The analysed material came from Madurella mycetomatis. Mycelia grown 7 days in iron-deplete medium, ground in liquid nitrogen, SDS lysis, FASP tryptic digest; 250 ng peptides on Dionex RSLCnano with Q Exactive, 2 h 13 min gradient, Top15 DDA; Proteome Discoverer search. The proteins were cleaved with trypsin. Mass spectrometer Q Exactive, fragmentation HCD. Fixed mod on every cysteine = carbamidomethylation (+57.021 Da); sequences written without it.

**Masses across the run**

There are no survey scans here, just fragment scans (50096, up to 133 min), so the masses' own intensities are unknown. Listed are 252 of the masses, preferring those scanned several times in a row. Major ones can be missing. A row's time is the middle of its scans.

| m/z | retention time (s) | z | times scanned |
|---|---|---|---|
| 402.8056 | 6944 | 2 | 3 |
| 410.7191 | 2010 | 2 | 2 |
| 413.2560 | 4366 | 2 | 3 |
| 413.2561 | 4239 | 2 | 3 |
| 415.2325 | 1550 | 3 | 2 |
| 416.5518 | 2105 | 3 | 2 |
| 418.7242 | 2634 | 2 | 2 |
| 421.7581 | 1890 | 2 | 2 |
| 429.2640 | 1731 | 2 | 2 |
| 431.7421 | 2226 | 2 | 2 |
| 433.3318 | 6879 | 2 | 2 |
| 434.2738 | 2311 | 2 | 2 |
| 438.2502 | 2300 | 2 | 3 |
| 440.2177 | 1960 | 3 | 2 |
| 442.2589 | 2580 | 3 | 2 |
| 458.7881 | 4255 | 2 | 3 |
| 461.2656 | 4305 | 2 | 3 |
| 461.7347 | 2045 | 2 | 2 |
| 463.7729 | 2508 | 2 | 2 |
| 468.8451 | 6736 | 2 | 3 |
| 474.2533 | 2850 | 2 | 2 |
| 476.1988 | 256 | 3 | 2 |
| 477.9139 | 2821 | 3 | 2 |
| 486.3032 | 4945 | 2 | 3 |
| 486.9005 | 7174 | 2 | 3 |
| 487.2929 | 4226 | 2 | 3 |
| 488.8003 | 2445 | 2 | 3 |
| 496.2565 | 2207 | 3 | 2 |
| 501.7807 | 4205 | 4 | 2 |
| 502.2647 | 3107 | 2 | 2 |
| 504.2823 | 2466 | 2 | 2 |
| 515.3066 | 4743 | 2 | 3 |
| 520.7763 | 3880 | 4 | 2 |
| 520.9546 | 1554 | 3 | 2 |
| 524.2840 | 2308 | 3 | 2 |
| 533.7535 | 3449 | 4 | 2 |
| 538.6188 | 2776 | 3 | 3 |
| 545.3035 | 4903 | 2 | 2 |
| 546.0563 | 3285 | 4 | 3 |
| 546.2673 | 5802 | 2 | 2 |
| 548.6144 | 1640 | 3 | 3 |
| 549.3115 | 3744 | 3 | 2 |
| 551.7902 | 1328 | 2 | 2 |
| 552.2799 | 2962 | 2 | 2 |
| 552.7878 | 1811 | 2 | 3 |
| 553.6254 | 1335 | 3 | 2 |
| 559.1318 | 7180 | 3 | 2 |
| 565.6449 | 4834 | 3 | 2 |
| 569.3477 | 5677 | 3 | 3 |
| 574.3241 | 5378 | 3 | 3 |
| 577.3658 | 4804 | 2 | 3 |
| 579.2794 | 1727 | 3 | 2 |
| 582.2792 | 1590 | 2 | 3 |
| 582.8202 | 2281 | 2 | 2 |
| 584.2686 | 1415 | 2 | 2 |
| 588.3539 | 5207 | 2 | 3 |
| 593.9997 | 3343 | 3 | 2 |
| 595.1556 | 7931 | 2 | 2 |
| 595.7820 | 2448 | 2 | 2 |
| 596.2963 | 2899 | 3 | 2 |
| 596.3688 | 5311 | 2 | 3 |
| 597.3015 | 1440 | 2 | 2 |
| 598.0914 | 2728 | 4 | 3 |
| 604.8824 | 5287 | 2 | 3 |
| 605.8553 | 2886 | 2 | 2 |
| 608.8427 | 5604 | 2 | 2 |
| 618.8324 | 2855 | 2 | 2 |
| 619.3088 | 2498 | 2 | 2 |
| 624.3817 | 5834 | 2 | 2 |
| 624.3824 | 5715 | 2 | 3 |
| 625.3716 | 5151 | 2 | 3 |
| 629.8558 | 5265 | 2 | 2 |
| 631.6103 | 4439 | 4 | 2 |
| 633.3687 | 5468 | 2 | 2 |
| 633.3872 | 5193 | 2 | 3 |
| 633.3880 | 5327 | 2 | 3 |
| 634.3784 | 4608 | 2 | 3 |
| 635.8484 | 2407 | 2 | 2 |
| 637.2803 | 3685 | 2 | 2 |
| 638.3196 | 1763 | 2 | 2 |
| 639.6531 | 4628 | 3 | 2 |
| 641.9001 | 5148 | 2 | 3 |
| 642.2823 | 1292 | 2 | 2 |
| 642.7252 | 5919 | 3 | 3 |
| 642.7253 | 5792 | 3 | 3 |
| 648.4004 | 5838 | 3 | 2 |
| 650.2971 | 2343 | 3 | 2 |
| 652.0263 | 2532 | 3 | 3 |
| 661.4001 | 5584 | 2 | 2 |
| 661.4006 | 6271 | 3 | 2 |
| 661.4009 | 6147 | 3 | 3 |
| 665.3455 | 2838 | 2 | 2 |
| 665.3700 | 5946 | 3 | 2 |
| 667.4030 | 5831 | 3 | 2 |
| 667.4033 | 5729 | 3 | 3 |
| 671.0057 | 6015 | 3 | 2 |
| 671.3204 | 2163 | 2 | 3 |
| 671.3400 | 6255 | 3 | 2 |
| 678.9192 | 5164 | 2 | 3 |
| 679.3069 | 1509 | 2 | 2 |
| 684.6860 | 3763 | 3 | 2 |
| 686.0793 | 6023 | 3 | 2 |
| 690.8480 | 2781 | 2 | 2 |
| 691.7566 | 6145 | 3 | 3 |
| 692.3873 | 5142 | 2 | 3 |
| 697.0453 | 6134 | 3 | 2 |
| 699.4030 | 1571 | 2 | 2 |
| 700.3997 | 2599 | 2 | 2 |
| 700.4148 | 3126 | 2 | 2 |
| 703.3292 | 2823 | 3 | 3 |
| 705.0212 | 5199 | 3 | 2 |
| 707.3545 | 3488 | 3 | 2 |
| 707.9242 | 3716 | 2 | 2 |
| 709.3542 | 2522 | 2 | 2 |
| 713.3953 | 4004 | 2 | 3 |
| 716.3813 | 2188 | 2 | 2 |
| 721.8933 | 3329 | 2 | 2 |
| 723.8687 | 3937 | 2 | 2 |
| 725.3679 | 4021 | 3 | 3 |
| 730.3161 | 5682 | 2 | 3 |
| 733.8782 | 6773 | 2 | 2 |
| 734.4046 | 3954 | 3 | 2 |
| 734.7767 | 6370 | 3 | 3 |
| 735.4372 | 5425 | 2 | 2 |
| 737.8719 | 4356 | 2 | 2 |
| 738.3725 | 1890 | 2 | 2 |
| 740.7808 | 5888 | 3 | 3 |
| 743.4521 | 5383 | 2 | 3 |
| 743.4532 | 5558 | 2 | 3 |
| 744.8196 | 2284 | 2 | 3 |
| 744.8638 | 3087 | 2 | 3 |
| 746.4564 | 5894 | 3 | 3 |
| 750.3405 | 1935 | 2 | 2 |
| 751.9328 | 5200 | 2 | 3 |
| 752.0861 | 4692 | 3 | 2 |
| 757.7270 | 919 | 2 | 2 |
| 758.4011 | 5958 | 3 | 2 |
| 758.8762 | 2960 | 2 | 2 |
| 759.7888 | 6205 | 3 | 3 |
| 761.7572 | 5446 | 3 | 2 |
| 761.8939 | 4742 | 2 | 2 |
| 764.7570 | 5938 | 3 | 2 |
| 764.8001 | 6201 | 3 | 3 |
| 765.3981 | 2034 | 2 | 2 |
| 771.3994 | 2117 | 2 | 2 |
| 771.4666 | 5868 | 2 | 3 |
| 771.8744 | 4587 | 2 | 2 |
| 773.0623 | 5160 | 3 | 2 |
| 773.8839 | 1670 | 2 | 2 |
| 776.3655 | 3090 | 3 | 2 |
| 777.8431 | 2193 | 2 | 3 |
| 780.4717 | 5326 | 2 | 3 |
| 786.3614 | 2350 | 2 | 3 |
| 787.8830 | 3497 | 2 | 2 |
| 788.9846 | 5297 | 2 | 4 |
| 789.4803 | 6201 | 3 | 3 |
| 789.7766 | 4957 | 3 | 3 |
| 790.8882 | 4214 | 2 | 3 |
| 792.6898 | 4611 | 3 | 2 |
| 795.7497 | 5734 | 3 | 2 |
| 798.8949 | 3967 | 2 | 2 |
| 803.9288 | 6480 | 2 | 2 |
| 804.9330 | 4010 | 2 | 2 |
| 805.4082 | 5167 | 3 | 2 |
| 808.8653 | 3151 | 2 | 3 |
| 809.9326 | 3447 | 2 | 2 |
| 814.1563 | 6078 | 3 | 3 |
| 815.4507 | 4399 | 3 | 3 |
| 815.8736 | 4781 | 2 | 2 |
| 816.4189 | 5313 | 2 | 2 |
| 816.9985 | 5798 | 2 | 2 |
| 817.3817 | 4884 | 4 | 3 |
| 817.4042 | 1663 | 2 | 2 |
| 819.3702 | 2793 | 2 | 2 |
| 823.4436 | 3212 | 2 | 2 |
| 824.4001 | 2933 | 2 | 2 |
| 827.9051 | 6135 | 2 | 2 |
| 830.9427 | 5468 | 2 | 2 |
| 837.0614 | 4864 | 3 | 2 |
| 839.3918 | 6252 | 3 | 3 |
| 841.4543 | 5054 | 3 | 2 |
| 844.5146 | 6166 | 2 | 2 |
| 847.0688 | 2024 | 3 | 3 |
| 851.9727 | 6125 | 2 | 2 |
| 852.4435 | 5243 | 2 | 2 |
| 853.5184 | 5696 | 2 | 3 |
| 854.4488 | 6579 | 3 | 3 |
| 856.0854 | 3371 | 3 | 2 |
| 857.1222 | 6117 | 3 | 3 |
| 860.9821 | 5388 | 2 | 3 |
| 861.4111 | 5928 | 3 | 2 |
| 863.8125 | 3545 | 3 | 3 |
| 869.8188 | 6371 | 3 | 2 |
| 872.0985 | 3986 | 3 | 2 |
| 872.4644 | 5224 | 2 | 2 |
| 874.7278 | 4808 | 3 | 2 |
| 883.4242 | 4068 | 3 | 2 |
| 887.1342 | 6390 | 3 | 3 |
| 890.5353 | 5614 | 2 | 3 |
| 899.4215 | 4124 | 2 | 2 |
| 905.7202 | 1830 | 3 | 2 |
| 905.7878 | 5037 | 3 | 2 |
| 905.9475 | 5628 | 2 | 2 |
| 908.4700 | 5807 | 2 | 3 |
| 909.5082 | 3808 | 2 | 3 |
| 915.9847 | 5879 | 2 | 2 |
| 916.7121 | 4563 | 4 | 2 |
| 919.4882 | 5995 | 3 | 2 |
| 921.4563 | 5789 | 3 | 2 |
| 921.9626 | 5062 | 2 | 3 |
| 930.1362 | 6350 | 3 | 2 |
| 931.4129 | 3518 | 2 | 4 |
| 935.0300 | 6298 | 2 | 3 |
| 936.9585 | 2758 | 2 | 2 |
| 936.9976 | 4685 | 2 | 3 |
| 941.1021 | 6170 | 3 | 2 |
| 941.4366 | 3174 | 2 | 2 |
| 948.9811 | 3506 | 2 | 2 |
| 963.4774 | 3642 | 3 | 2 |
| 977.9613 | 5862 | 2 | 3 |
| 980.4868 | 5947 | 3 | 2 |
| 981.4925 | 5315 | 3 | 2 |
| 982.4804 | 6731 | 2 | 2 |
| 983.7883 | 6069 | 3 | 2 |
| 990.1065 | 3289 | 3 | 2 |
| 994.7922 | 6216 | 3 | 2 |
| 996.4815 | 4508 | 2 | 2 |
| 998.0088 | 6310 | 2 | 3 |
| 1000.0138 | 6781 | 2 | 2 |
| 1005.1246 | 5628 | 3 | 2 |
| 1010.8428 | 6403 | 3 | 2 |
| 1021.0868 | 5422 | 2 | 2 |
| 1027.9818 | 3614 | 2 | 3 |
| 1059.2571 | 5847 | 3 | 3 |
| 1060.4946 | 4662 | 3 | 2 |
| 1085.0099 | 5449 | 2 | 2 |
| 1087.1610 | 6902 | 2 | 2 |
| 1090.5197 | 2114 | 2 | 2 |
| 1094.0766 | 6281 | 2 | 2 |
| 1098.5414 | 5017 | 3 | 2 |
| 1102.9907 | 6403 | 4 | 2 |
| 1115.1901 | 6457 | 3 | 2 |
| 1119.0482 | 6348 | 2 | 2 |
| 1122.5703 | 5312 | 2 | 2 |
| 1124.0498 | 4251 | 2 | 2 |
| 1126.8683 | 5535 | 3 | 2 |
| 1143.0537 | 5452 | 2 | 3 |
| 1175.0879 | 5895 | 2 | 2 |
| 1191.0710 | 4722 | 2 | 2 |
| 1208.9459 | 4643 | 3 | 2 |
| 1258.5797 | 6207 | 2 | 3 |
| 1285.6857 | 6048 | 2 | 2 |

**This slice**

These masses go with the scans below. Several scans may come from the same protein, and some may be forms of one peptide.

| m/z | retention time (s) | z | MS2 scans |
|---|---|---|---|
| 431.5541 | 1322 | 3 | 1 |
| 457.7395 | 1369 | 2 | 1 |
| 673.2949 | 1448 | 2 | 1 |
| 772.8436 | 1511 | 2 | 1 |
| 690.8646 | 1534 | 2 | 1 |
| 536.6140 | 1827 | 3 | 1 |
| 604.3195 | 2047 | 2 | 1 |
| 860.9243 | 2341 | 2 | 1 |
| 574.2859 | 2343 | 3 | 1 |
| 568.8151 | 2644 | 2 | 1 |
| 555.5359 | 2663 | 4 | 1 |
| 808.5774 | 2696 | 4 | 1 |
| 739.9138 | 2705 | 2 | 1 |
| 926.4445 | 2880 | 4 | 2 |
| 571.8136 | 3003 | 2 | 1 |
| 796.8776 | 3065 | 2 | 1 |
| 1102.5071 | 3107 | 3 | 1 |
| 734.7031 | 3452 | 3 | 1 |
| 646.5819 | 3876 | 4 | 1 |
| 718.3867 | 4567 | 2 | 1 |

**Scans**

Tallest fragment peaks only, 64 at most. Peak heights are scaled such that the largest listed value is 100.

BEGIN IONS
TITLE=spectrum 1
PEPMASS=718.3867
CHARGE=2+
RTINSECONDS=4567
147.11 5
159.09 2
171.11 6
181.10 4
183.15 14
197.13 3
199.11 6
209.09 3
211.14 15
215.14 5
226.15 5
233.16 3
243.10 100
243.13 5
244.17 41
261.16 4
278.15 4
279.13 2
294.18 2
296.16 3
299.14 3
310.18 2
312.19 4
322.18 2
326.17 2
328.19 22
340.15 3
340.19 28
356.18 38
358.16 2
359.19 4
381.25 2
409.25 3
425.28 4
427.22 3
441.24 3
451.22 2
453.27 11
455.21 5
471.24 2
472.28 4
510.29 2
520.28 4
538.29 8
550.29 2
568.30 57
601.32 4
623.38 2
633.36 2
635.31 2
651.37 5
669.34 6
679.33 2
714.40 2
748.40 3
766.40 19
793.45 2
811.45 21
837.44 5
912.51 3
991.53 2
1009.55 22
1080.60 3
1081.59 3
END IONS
Annotation: y1 = 147.11, PT-CO internal = 171.11, PT-H2O internal = 181.10, PL-CO internal = 183.15, PT internal = 199.11, PL internal = 211.14, EL-CO internal = 215.14, y2-H2O = 226.15, b2 = 243.10, EL internal = 243.13, y2 = 244.17, PTP-H2O internal = 278.15, TPL-H2O internal = 294.18, PTP internal = 296.16, TPL internal = 312.19, PLE-H2O internal = 322.18, LDP internal = 326.17, a3 = 328.19, ELD-H2O internal = 340.15, PLE internal = 340.19, b3 = 356.18, ELD internal = 358.16, y3 = 359.19, PTPL internal = 409.25, b4 = 427.22, TPLE internal = 441.24, PLEL internal = 453.27, ELDP internal = 455.21, LELD internal = 471.24, y4 = 472.28, PTPLE internal = 538.29, PLELD internal = 568.30, y5 = 601.32, y6 = 714.40, y7-H2O = 793.45, y7 = 811.45, y8 = 912.51, y9-H2O = 991.53, y9 = 1009.55, y10 = 1080.60
Putative peptide: [Acetyl]-AELAPTPLELDPK - firm, 99%
Protein: Sec14 cytosolic factor (MMYC01_205743, A0A175W225)

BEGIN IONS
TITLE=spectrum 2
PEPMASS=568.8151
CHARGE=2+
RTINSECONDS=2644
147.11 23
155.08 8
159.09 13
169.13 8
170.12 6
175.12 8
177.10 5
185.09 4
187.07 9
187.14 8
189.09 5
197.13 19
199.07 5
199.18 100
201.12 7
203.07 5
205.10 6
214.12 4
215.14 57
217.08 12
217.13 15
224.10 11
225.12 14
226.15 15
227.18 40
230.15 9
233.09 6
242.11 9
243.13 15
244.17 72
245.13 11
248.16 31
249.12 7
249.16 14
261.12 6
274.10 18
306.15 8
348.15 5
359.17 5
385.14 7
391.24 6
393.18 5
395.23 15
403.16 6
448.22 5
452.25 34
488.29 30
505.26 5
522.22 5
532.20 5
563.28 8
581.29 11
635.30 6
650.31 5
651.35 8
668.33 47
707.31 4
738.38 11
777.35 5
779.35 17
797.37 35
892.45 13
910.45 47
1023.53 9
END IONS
Annotation: y1 = 147.11, GF-CO internal = 177.10, EG internal = 187.07, ES-CO internal = 189.09, ES-H2O internal = 199.07, a2 = 199.18, GF internal = 205.10, LE-CO internal = 215.14, ES internal = 217.08, LE-H2O internal = 225.12, b2 = 227.18, y2-H2O = 230.15, LE internal = 243.13, y2 = 248.16, FT internal = 249.12, SEG internal = 274.10, GFT internal = 306.15, y3 = 395.23, y4 = 452.25, y5-H2O = 563.28, y5 = 581.29, y6-H2O = 650.31, y6 = 668.33, y7-H2O = 779.35, y7 = 797.37, y8 = 910.45, y9 = 1023.53
Putative peptide: LLLESEGFTK - firm, 99%
Protein: Sec14 cytosolic factor (MMYC01_205743, A0A175W225)

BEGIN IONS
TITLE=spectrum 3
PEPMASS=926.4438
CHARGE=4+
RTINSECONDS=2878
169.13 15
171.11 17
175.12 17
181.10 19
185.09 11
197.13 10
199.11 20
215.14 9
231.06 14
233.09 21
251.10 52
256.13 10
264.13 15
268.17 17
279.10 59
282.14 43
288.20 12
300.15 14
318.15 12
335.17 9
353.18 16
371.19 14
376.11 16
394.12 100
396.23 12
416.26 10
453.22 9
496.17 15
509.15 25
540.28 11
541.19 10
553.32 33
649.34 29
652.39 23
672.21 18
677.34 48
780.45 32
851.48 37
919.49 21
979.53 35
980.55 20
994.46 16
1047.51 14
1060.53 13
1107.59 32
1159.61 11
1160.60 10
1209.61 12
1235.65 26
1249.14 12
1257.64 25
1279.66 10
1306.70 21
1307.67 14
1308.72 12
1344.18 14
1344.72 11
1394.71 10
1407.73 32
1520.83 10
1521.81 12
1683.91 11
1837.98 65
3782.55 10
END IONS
Annotation: PV-CO internal = 169.13, VA internal = 171.11, y1 = 175.12, PT-H2O internal = 181.10, PV internal = 197.13, PT internal = 199.11, LT internal = 215.14, DD internal = 231.06, a2 = 251.10, APV internal = 268.17, b2 = 279.10, PTT-H2O internal = 282.14, y2 = 288.20, PTT internal = 300.15, PGY internal = 318.15, PTTA internal = 371.19, b3-H2O = 376.11, b3 = 394.12, PVAQ internal = 396.23, y3 = 416.26, DDYD internal = 509.15, PVAQSG internal = 540.28, DYDF internal = 541.19, y4 = 553.32, y5 = 652.39, b5 = 672.21, y6 = 780.45, y7 = 851.48, y16++ = 919.49, y9 = 1107.59, y10 = 1235.65, y23-NH3++ = 1249.14, y23++ = 1257.64, y11 = 1306.70, y12 = 1407.73, y13 = 1520.83, y16 = 1837.98
Putative peptide: YDDYDFPTTAPVAQSGHPGYLTAQQQAQVHQLR - firm, 99%
Protein: Sec14 cytosolic factor (MMYC01_205743, A0A175W225)

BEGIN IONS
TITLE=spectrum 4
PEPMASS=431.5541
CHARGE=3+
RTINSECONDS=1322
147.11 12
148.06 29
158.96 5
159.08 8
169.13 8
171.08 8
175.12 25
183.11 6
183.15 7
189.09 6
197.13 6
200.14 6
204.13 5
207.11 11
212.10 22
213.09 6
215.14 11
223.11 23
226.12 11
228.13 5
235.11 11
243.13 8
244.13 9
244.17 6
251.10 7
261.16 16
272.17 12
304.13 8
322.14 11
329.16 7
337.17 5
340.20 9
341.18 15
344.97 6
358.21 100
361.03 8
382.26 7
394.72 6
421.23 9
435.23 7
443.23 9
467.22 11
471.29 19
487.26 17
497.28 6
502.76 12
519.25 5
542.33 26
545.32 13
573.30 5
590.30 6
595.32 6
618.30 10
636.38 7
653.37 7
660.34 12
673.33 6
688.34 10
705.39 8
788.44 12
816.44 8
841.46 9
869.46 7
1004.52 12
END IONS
Annotation: y1 = 148.06, a2 = 189.09, y2-H2O = 243.13, b6++ = 337.17, b8++ = 435.23, b10++ = 573.30, b6 = 673.33, b8 = 869.46
Putative peptide: TDKDGRPVYIE - tentative, 40%
Protein: Sec14 cytosolic factor (MMYC01_205743, A0A175W225), if the peptide is right

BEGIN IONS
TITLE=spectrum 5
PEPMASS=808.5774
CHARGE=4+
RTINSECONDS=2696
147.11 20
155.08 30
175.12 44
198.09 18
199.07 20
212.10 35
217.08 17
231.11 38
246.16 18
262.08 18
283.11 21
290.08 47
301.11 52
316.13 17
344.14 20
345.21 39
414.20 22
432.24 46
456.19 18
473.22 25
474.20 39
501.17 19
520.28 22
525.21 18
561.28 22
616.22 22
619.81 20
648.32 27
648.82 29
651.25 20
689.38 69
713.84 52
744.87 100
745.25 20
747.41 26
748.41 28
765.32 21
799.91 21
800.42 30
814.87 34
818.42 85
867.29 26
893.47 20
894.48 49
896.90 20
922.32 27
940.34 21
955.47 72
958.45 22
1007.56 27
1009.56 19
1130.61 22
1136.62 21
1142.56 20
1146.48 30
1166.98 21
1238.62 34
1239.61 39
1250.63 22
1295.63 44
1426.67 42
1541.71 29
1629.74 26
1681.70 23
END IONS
Annotation: PG internal = 155.08, y1 = 175.12, PGG internal = 212.10, y2 = 246.16, TC internal = 262.08, CE internal = 290.08, b3-NH3 = 316.13, y3 = 432.24, b5-H2O = 473.22, b5-NH3 = 474.20, PGGCE internal = 501.17, y4 = 561.28, y9++ = 619.81, y10++ = 648.32, y10++ isotope = 648.82, b6 = 651.25, y5 = 689.38, y11++ = 713.84, y6-H2O = 800.42, y13++ = 814.87, y6 = 818.42, b8-H2O = 922.32, b8 = 940.34, y7 = 955.47, y19++ = 1146.48, y9 = 1238.62, y9 isotope = 1239.61, y10 = 1295.63, y11 = 1426.67, y12 = 1541.71
Putative peptide: QFGGTCECPGGCEYSDMGPWHEKEWAR - firm, 99%
Protein: Sec14 cytosolic factor (MMYC01_205743, A0A175W225)

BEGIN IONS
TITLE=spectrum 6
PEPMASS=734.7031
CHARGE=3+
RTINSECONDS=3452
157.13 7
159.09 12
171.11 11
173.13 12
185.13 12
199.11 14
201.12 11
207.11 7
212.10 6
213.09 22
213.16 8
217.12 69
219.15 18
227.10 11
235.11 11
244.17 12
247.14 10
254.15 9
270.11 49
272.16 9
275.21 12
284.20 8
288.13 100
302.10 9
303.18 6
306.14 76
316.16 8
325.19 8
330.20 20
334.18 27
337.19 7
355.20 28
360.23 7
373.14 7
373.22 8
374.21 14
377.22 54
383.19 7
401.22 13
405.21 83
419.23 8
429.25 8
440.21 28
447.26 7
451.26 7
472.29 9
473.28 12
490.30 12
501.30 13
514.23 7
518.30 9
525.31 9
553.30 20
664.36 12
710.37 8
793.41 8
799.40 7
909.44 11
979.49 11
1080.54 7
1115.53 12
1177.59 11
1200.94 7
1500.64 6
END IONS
Annotation: Imm-W = 159.09, a2 = 213.09, y2 = 275.21, y4 = 501.30, y5 = 664.36, b6 = 710.37, y6 = 793.41, y7 = 979.49, y8 = 1080.54, y9 = 1177.59
Putative peptide: [Gln->pyro-Glu]-QELKLDDTVPTWEYPEKK - good, 90%
Protein: Sec14 cytosolic factor (MMYC01_205743, A0A175W225)

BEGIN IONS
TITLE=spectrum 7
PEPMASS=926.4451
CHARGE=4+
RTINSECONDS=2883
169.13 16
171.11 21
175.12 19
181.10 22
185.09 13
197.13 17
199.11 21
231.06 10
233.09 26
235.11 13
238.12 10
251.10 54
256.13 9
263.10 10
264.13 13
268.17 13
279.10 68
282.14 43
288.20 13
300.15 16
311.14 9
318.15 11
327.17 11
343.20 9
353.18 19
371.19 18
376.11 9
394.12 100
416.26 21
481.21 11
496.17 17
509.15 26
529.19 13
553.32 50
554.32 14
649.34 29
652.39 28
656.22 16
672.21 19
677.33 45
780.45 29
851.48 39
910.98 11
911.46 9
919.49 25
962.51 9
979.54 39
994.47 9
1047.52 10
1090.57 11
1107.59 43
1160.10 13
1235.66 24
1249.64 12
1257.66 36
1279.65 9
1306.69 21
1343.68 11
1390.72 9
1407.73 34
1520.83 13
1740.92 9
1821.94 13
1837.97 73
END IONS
The same precursor as scan 3 and at about the same time. Recurring here: that scan's y9, y10, y11, y12, y13, y16, y16++ and y23++.
Annotation: PV-CO internal = 169.13, VA internal = 171.11, y1 = 175.12, PT-H2O internal = 181.10, PV internal = 197.13, PT internal = 199.11, DD internal = 231.06, DF-CO internal = 235.11, a2 = 251.10, DF internal = 263.10, APV internal = 268.17, b2 = 279.10, PTT-H2O internal = 282.14, y2 = 288.20, PTT internal = 300.15, PGY internal = 318.15, PTTA internal = 371.19, b3-H2O = 376.11, b3 = 394.12, y3 = 416.26, DDYD internal = 509.15, y4 = 553.32, y5 = 652.39, b5 = 672.21, y6 = 780.45, y7 = 851.48, y16-NH3++ = 910.98, y16++ = 919.49, y8-NH3 = 962.51, y8 = 979.54, y9-NH3 = 1090.57, y9 = 1107.59, y10 = 1235.66, y23++ = 1257.66, y11 = 1306.69, y25++ = 1343.68, y12-NH3 = 1390.72, y12 = 1407.73, y13 = 1520.83, y15 = 1740.92, y16 = 1837.97
Putative peptide: YDDYDFPTTAPVAQSGHPGYLTAQQQAQVHQLR - firm, 99%
Protein: Sec14 cytosolic factor (MMYC01_205743, A0A175W225)

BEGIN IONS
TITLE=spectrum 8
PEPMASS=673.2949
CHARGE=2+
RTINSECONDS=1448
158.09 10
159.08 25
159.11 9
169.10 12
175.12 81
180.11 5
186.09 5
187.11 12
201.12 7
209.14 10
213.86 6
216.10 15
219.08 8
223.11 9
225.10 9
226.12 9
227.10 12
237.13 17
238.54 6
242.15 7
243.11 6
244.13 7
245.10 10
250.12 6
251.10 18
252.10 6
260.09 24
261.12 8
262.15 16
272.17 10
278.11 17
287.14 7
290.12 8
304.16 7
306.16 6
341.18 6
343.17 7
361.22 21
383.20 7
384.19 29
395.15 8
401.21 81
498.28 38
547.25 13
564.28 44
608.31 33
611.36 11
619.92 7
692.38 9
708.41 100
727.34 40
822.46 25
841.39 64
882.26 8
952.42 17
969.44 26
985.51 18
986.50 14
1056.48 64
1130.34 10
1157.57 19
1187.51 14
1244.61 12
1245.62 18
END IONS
Annotation: y1-NH3 = 158.09, b2 = 159.08, y1 = 175.12, SQ internal = 216.10, MS internal = 219.08, PE internal = 227.10, QN internal = 243.11, NY-CO internal = 250.12, YP internal = 261.12, NY internal = 278.11, y2-NH3 = 287.14, b3 = 290.12, y2 = 304.16, y3-H2O = 383.20, y3-NH3 = 384.19, y3 = 401.21, y4-NH3 = 547.25, y4 = 564.28, y5 = 727.34, y6 = 841.39, y7-NH3 = 952.42, y7 = 969.44, y8 = 1056.48, y9 = 1187.51
Putative peptide: SAMSQNYYPER - firm, 99%
Protein: Sec14 cytosolic factor (MMYC01_205743, A0A175W225)

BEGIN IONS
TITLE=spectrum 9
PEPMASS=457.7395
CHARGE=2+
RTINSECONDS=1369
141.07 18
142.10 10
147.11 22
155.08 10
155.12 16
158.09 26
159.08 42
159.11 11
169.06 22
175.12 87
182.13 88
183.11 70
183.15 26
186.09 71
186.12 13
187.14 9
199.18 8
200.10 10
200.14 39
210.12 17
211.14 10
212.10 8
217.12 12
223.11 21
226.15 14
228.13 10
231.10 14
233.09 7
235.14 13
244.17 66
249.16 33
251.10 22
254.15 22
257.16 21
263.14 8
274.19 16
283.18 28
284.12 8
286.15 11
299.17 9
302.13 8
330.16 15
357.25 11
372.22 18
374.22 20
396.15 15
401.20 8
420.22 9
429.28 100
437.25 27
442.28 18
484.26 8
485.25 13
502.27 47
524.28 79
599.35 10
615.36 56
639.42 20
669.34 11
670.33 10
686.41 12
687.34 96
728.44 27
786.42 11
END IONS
Annotation: y1-NH3 = 158.09, y1 = 175.12, a2 = 200.14, b2-H2O = 210.12, b2 = 228.13, y2-NH3 = 257.16, y2 = 274.19, y3-NH3 = 420.22, y3 = 437.25, y4 = 524.28, y5-H2O = 669.34, y5 = 687.34, y6 = 786.42
Putative peptide: QVYSYVR - firm, 99%
Protein: Sec14 cytosolic factor (MMYC01_205743, A0A175W225)

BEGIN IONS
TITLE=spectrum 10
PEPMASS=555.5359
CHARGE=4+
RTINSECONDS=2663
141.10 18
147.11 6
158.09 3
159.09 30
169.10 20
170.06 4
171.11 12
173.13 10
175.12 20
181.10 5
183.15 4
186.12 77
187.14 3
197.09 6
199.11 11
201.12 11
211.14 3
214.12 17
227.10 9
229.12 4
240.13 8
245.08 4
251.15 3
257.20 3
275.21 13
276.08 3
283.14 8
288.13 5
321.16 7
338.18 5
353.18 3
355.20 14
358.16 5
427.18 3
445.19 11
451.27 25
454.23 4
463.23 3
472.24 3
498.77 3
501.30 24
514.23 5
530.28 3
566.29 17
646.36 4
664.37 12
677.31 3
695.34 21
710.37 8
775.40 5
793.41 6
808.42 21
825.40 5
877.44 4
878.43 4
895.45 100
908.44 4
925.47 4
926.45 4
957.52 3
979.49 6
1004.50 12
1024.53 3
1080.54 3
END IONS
Compared with scan 6, this peptide measures about 17.03 Da heavier. The peaks in common include that scan's y2, y4, y5, y6, y7 and y8.
Annotation: y1 = 147.11, Imm-W = 159.09, y4++ = 251.15, y2-H2O = 257.20, y2 = 275.21, b3-H2O = 353.18, b6-H2O++ = 355.20, LDDT internal = 445.19, b8-H2O++ = 463.23, b8++ = 472.24, y4 = 501.30, PTWE internal = 514.23, y5-H2O = 646.36, y5 = 664.37, b6-NH3 = 710.37, y6-H2O = 775.40, y6 = 793.41, b7-NH3 = 825.40, b15++ = 908.44, b8-H2O = 925.47, b8-NH3 = 926.45, y7 = 979.49, b9-H2O = 1024.53, y8 = 1080.54
Putative peptide: QELKLDDTVPTWEYPEKK - firm, 99%
Protein: Sec14 cytosolic factor (MMYC01_205743, A0A175W225)

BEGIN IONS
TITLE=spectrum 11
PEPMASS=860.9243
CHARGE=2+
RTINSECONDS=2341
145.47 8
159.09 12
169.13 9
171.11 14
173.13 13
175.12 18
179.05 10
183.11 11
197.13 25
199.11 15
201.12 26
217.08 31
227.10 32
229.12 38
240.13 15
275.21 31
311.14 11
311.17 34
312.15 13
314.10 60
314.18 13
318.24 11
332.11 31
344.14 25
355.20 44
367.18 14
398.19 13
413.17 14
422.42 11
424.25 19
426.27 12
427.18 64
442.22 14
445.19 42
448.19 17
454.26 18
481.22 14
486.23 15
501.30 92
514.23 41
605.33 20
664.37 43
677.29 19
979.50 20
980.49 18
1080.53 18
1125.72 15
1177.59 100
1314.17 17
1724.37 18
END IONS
Compared with scan 10, this peptide measures about 498.28 Da lighter. The peaks in common include scan 10's y2, y4, y5, y7 and y8.
Annotation: Imm-W = 159.09, VP-CO internal = 169.13, PT-CO internal = 171.11, VP internal = 197.13, PT internal = 199.11, a2 = 201.12, DT internal = 217.08, PE internal = 227.10, b2 = 229.12, y2 = 275.21, DDT-H2O internal = 314.10, DDT internal = 332.11, b3 = 344.14, PEK internal = 355.20, b4-H2O = 427.18, b4 = 445.19, y4 = 501.30, PTWE internal = 514.23, y5 = 664.37, PTWEY internal = 677.29, y7 = 979.50, y8 = 1080.53, y9 = 1177.59
Putative peptide: LDDTVPTWEYPEKK - firm, 99%
Protein: Sec14 cytosolic factor (MMYC01_205743, A0A175W225)

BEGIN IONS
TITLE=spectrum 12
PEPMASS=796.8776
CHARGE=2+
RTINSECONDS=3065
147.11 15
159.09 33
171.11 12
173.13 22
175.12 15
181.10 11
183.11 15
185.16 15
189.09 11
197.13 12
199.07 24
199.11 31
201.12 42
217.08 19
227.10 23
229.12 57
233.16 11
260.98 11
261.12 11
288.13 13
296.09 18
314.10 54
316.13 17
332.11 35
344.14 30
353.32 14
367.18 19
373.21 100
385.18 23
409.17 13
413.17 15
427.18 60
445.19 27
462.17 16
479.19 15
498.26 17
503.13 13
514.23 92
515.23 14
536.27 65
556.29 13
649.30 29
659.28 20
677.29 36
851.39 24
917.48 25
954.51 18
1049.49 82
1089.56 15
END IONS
Against scan 11, the neutral mass is about 128.09 Da lighter. The peaks in common include scan 11's b2, b3 and b4. Shifted by that mass: scan 11's y2 to 147.11 (y1 here), y4 to 373.21 (y3 here), y5 to 536.27 (y4 here), y7 to 851.39 (y6 here), y9 to 1049.49 (y8 here).
Annotation: y1 = 147.11, Imm-W = 159.09, PT-CO internal = 171.11, PT-H2O internal = 181.10, DT-CO internal = 189.09, VP internal = 197.13, DT-H2O internal = 199.07, PT internal = 199.11, a2 = 201.12, DT internal = 217.08, PE internal = 227.10, b2 = 229.12, YP internal = 261.12, TW internal = 288.13, DDT-H2O internal = 314.10, WE internal = 316.13, DDT internal = 332.11, b3 = 344.14, y3 = 373.21, b4-H2O = 427.18, b4 = 445.19, WEY internal = 479.19, PTWE internal = 514.23, y4 = 536.27, PTWEY internal = 677.29, y6 = 851.39, y8 = 1049.49
Putative peptide: LDDTVPTWEYPEK - firm, 99%
Protein: Sec14 cytosolic factor (MMYC01_205743, A0A175W225)

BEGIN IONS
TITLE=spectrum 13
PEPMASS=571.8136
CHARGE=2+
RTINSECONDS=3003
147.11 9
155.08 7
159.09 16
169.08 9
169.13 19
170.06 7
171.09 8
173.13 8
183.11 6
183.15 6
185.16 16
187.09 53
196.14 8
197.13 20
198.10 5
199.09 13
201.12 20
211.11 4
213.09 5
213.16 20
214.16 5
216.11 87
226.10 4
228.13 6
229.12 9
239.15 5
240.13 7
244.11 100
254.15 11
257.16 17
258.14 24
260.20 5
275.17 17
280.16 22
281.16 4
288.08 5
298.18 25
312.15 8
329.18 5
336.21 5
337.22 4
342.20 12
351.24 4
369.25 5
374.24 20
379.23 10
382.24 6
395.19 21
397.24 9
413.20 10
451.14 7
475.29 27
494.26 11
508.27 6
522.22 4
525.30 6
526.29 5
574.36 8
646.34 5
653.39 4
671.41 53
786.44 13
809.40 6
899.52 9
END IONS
Annotation: y1 = 147.11, Imm-W = 159.09, PV-CO internal = 169.13, VT-CO internal = 173.13, VT-H2O internal = 183.11, PV internal = 197.13, VT internal = 201.12, DP internal = 213.09, a2 = 216.11, b2-H2O = 226.10, VQ internal = 228.13, LD internal = 229.12, b2 = 244.11, y2-H2O = 257.16, y2-NH3 = 258.14, y2 = 275.17, PVT-H2O internal = 280.16, PVT internal = 298.18, DPV internal = 312.15, TVQ internal = 329.18, y6++ = 336.21, y3 = 374.24, PVTV internal = 397.24, DPVT internal = 413.20, y4 = 475.29, PVTVQ internal = 525.30, y5 = 574.36, y6-H2O = 653.39, y6 = 671.41, y7 = 786.44, y8 = 899.52
Putative peptide: GWLDPVTVQK - firm, 99%
Protein: Sec14 cytosolic factor (MMYC01_205743, A0A175W225)

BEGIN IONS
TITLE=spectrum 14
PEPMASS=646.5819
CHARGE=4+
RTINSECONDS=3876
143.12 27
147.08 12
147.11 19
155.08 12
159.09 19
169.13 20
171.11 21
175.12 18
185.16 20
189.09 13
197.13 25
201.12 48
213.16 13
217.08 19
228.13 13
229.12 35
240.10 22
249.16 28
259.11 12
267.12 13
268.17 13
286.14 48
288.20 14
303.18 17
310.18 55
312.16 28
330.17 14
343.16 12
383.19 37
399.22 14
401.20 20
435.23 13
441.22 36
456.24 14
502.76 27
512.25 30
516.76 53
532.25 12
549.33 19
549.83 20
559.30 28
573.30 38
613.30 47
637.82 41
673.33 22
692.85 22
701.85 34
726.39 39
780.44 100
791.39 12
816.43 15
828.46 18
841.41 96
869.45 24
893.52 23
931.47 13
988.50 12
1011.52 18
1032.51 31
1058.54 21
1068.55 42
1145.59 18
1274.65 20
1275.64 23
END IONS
Annotation: LG-CO internal = 143.12, y2-NH3++ = 147.08, y1 = 147.11, PV-CO internal = 169.13, LG internal = 171.11, a2 = 189.09, PV internal = 197.13, ID-CO internal = 201.12, b2 = 217.08, LGG internal = 228.13, ID internal = 229.12, GID internal = 286.14, y2 = 310.18, DLT-H2O internal = 312.16, DLT internal = 330.17, GGID internal = 343.16, GIDL internal = 399.22, DLTA internal = 401.20, b8++ = 435.23, y3 = 441.22, y4 = 512.25, b9++ = 516.76, b10++ = 573.30, y5 = 613.30, b11++ = 637.82, b6 = 673.33, b12-H2O++ = 692.85, b12++ = 701.85, y6 = 726.39, y7 = 841.41, b8 = 869.45, y9 = 1011.52, b9 = 1032.51, y10 = 1068.55, b10 = 1145.59, b11 = 1274.65, b11 isotope = 1275.64
Putative peptide: TDKDGRPVYIEQLGGIDLTAMYK - firm, 99%
Protein: Sec14 cytosolic factor (MMYC01_205743, A0A175W225)

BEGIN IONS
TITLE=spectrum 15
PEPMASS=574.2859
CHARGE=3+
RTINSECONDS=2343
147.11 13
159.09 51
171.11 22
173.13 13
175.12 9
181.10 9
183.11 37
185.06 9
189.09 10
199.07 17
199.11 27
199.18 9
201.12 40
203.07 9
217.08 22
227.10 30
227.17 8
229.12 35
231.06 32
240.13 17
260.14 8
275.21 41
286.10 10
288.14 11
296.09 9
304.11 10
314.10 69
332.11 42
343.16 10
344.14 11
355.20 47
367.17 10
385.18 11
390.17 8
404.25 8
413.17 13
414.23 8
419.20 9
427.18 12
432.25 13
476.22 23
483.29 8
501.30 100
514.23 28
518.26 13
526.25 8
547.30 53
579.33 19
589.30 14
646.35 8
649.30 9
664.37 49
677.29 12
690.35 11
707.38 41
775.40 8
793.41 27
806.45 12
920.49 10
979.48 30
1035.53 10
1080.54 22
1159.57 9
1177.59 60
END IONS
Same neutral mass as scan 11, at another charge and at about the same time. Recurring here: that scan's b2, b3, y2, y4, y5, y7, y8 and y9.
Annotation: y1 = 147.11, Imm-W = 159.09, PT-CO internal = 171.11, PT-H2O internal = 181.10, DT-CO internal = 189.09, DT-H2O internal = 199.07, PT internal = 199.11, a2 = 201.12, DD-CO internal = 203.07, DT internal = 217.08, PE internal = 227.10, b2 = 229.12, DD internal = 231.06, TW-CO internal = 260.14, y2 = 275.21, TW internal = 288.14, DDT-H2O internal = 314.10, DDT internal = 332.11, b3 = 344.14, PEK internal = 355.20, PTW internal = 385.18, EYP internal = 390.17, y3 = 404.25, b4-H2O = 427.18, y4-H2O = 483.29, y4 = 501.30, PTWE internal = 514.23, YPEK internal = 518.26, b5-H2O = 526.25, y9++ = 589.30, y5-H2O = 646.35, y5 = 664.37, PTWEY internal = 677.29, y6-H2O = 775.40, y6 = 793.41, y7 = 979.48, y8 = 1080.54, y9-H2O = 1159.57, y9 = 1177.59
Putative peptide: LDDTVPTWEYPEKK - firm, 99%
Protein: Sec14 cytosolic factor (MMYC01_205743, A0A175W225)

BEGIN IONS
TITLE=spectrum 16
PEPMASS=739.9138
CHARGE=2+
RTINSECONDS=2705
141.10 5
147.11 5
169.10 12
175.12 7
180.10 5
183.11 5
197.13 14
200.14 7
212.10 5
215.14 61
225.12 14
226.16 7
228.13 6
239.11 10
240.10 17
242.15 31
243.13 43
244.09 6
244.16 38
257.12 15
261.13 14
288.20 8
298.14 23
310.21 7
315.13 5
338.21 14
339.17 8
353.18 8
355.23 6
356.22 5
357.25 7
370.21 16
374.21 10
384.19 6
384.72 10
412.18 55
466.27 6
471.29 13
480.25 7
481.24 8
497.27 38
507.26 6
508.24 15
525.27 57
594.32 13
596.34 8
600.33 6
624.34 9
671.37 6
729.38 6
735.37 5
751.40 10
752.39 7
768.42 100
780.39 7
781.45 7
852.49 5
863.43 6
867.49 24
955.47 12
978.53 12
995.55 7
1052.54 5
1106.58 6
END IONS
Annotation: PA-CO internal = 141.10, y1 = 147.11, PA internal = 169.10, VP internal = 197.13, QV-CO internal = 200.14, a2 = 215.14, b2-H2O = 225.12, y2-H2O = 226.16, QV internal = 228.13, LQ internal = 242.15, b2 = 243.13, EN internal = 244.09, y2 = 244.16, QQ internal = 257.12, PAE internal = 298.14, AEN internal = 315.13, b3-H2O = 338.21, LLQ internal = 355.23, y3 = 357.25, LQQ internal = 370.21, y7++ = 384.72, PAEN internal = 412.18, b4-H2O = 466.27, y4 = 471.29, PAENL internal = 525.27, b5-H2O = 594.32, y5 = 600.33, y6 = 671.37, y7-NH3 = 751.40, y7 = 768.42, y8 = 867.49, y9-NH3 = 978.53, y9 = 995.55, y10-NH3 = 1106.58
Putative peptide: ELLQQVPAENLPK - firm, 99%
Protein: Sec14 cytosolic factor (MMYC01_205743, A0A175W225)

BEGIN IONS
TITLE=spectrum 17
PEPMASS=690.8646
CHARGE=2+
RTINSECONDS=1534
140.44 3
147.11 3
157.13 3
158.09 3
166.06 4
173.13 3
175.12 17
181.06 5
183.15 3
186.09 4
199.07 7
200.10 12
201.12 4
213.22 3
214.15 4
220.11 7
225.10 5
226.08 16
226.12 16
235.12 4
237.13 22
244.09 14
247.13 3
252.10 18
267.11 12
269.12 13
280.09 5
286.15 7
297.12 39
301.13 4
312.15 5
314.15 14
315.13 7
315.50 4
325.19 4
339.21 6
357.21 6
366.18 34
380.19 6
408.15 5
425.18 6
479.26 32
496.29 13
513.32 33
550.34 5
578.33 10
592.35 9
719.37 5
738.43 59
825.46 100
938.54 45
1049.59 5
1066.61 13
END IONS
Annotation: y1-NH3 = 158.09, IS-CO internal = 173.13, y1 = 175.12, NA internal = 186.09, AQ internal = 200.10, IS internal = 201.12, b2-H2O = 226.08, PQ internal = 226.12, b2 = 244.09, y2-NH3 = 286.15, b3-H2O = 297.12, NAQ internal = 314.15, b3 = 315.13, b4-H2O = 425.18, y4-NH3 = 496.29, y4 = 513.32, y6 = 738.43, y7 = 825.46, y8 = 938.54, y9 = 1066.61
Putative peptide: ENAQISPQPLQR - firm, 99%
Protein: 20S-pre-rRNA D-site endonuclease NOB1 (MMYC01_210296, A0A175VNS3)

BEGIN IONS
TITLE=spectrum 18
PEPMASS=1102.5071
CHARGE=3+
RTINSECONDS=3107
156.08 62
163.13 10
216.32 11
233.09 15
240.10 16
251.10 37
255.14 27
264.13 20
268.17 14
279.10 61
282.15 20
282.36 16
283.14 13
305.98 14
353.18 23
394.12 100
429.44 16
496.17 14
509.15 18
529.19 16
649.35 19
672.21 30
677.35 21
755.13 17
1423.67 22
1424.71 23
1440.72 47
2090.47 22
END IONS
Relative to scan 3, this peptide measures about 397.25 Da lighter. Shared peaks include scan 3's b2, b3 and b5. Shifted by that mass: that scan's y4 to 156.08 (y1 here), y5 to 255.14 (y2 here), y16 to 1440.72 (y13 here).
Annotation: y1 = 156.08, a2 = 251.10, y2 = 255.14, APV internal = 268.17, b2 = 279.10, b3 = 394.12, DDYD internal = 509.15, b5 = 672.21, y13 = 1440.72
Putative peptide: YDDYDFPTTAPVAQSGHPGYLTAQQQAQVH - tentative, 60%
Protein: Sec14 cytosolic factor (MMYC01_205743, A0A175W225), if the peptide is right

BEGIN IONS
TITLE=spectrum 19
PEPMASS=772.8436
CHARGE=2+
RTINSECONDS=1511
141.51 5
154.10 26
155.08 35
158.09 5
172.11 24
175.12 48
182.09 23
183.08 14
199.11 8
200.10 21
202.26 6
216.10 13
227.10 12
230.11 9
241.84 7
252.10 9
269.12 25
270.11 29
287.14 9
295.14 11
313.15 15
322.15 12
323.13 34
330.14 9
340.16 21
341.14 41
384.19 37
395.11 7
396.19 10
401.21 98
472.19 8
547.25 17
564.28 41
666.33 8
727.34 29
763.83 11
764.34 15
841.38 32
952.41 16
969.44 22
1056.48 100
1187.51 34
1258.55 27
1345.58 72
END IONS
Relative to scan 8, this peptide measures about 199.10 Da heavier. Recurring here: scan 8's y1, y3, y4, y5, y6, y7, y8 and y9.
Annotation: y1-NH3 = 158.09, a2 = 172.11, y1 = 175.12, b2-H2O = 182.09, b2-NH3 = 183.08, PE-CO internal = 199.11, b2 = 200.10, SQ internal = 216.10, PE internal = 227.10, b3-H2O = 269.12, b3-NH3 = 270.11, b3 = 287.14, SQN internal = 330.14, b4-H2O = 340.16, b4-NH3 = 341.14, y3-NH3 = 384.19, y3 = 401.21, b5-NH3 = 472.19, y4-NH3 = 547.25, y4 = 564.28, y5 = 727.34, precursor-NH3++ = 764.34, y6 = 841.38, y7-NH3 = 952.41, y7 = 969.44, y8 = 1056.48, y9 = 1187.51, y10 = 1258.55, y11 = 1345.58
Putative peptide: QASAMSQNYYPER - firm, 99%
Protein: Sec14 cytosolic factor (MMYC01_205743, A0A175W225)

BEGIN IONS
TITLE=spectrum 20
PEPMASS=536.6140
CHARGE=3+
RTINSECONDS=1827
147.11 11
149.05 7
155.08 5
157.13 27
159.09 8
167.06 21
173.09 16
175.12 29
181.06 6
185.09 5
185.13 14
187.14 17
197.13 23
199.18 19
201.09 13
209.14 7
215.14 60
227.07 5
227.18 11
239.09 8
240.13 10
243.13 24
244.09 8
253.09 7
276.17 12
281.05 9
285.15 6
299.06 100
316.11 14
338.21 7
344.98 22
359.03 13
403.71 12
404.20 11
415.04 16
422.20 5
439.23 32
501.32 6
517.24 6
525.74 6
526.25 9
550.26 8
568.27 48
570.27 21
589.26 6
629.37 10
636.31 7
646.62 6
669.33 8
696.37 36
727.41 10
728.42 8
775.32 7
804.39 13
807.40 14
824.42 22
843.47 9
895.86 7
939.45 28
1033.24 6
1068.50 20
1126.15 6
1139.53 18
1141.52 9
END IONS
Annotation: LA-CO internal = 157.13, AE-CO internal = 173.09, y1 = 175.12, LA internal = 185.13, LI-CO internal = 199.18, AE internal = 201.09, a2 = 215.14, LI internal = 227.18, b2 = 243.13, DQ internal = 244.09, y2 = 276.17, AED internal = 316.11, b3-H2O = 338.21, y6-H2O++ = 403.71, y6-NH3++ = 404.20, y3-NH3 = 422.20, y3 = 439.23, y8-H2O++ = 525.74, y4-H2O = 550.26, y4 = 568.27, y9++ = 570.27, y5 = 696.37, y6-NH3 = 807.40, y6 = 824.42, y7 = 939.45, y8 = 1068.50, y9 = 1139.53
Putative peptide: ELILAEDQKEYTR - firm, 99%
Protein: 20S-pre-rRNA D-site endonuclease NOB1 (MMYC01_210296, A0A175VNS3)

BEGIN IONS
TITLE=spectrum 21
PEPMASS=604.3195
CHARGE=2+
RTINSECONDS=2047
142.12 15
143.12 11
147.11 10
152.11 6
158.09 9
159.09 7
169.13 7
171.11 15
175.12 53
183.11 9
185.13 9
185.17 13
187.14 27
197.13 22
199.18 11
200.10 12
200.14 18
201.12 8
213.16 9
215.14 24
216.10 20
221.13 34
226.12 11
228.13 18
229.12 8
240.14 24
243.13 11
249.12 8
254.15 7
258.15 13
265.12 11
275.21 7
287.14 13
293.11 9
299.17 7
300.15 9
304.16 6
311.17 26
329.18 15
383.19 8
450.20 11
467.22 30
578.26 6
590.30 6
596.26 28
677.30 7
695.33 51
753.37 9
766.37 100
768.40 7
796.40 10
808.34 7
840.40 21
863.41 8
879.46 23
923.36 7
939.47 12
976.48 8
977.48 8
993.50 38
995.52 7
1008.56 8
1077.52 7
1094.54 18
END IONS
Annotation: AV-CO internal = 143.12, y1-NH3 = 158.09, AV internal = 171.11, y1 = 175.12, LA internal = 185.13, a2 = 187.14, b2-H2O = 197.13, NL-CO internal = 200.14, VE-CO internal = 201.12, b2 = 215.14, TN internal = 216.10, NL internal = 228.13, VE internal = 229.12, EY-CO internal = 265.12, y2-NH3 = 287.14, EY internal = 293.11, NLA internal = 299.17, AVE internal = 300.15, y2 = 304.16, b3-H2O = 311.17, b3 = 329.18, y3-NH3 = 450.20, y3 = 467.22, y4-H2O = 578.26, y4 = 596.26, y5 = 695.33, y6 = 766.37, y7 = 879.46, y8-NH3 = 976.48, y8-NH3 isotope = 977.48, y8 = 993.50, y9-NH3 = 1077.52, y9 = 1094.54
Putative peptide: LTNLAVEYER - firm, 99%
Protein: Sec14 cytosolic factor (MMYC01_205743, A0A175W225)

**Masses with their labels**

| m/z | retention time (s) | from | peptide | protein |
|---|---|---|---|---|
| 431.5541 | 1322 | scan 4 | TDKDGRPVYIE (only a guess) | Sec14 cytosolic factor (A0A175W225), if the peptide is right |
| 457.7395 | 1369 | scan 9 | QVYSYVR | Sec14 cytosolic factor (A0A175W225) |
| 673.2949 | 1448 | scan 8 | SAMSQNYYPER | Sec14 cytosolic factor (A0A175W225) |
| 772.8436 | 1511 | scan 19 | QASAMSQNYYPER | Sec14 cytosolic factor (A0A175W225) |
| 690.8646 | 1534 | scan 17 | ENAQISPQPLQR | 20S-pre-rRNA D-site endonuclease NOB1 (A0A175VNS3) |
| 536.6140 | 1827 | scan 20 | ELILAEDQKEYTR | 20S-pre-rRNA D-site endonuclease NOB1 (A0A175VNS3) |
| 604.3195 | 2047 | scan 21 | LTNLAVEYER | Sec14 cytosolic factor (A0A175W225) |
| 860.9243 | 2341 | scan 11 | LDDTVPTWEYPEKK | Sec14 cytosolic factor (A0A175W225) |
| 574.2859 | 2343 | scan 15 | LDDTVPTWEYPEKK | Sec14 cytosolic factor (A0A175W225) |
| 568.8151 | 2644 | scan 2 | LLLESEGFTK | Sec14 cytosolic factor (A0A175W225) |
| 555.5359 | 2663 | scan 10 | QELKLDDTVPTWEYPEKK | Sec14 cytosolic factor (A0A175W225) |
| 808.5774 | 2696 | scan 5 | QFGGTCECPGGCEYSDMGPWHEKEWAR | Sec14 cytosolic factor (A0A175W225) |
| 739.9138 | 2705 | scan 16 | ELLQQVPAENLPK | Sec14 cytosolic factor (A0A175W225) |
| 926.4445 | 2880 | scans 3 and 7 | YDDYDFPTTAPVAQSGHPGYLTAQQQAQVHQLR | Sec14 cytosolic factor (A0A175W225) |
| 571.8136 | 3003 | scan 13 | GWLDPVTVQK | Sec14 cytosolic factor (A0A175W225) |
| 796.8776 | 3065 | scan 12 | LDDTVPTWEYPEK | Sec14 cytosolic factor (A0A175W225) |
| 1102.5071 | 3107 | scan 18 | YDDYDFPTTAPVAQSGHPGYLTAQQQAQVH (uncertain) | Sec14 cytosolic factor (A0A175W225), if the peptide is right |
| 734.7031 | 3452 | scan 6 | [Gln->pyro-Glu]-QELKLDDTVPTWEYPEKK | Sec14 cytosolic factor (A0A175W225) |
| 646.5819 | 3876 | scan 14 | TDKDGRPVYIEQLGGIDLTAMYK | Sec14 cytosolic factor (A0A175W225) |
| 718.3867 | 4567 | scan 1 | [Acetyl]-AELAPTPLELDPK | Sec14 cytosolic factor (A0A175W225) |

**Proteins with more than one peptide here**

- Scans 1, 2, 3, 5, 6, 7, 8, 9, 10, 11, 12, 13, 14, 15, 16, 19 and 21: 14 peptides of Sec14 cytosolic factor (MMYC01_205743, A0A175W225). These scans cover residues 2-57, 90-107, 120-142, 150-159, 195-214, 236-245 and 256-295 of its 363 residues. Scans 4 and 18 may belong here too.
- Scans 17 and 20: 2 peptides of 20S-pre-rRNA D-site endonuclease NOB1 (MMYC01_210296, A0A175VNS3). These scans cover residues 269-280 and 403-415 of its 463 residues.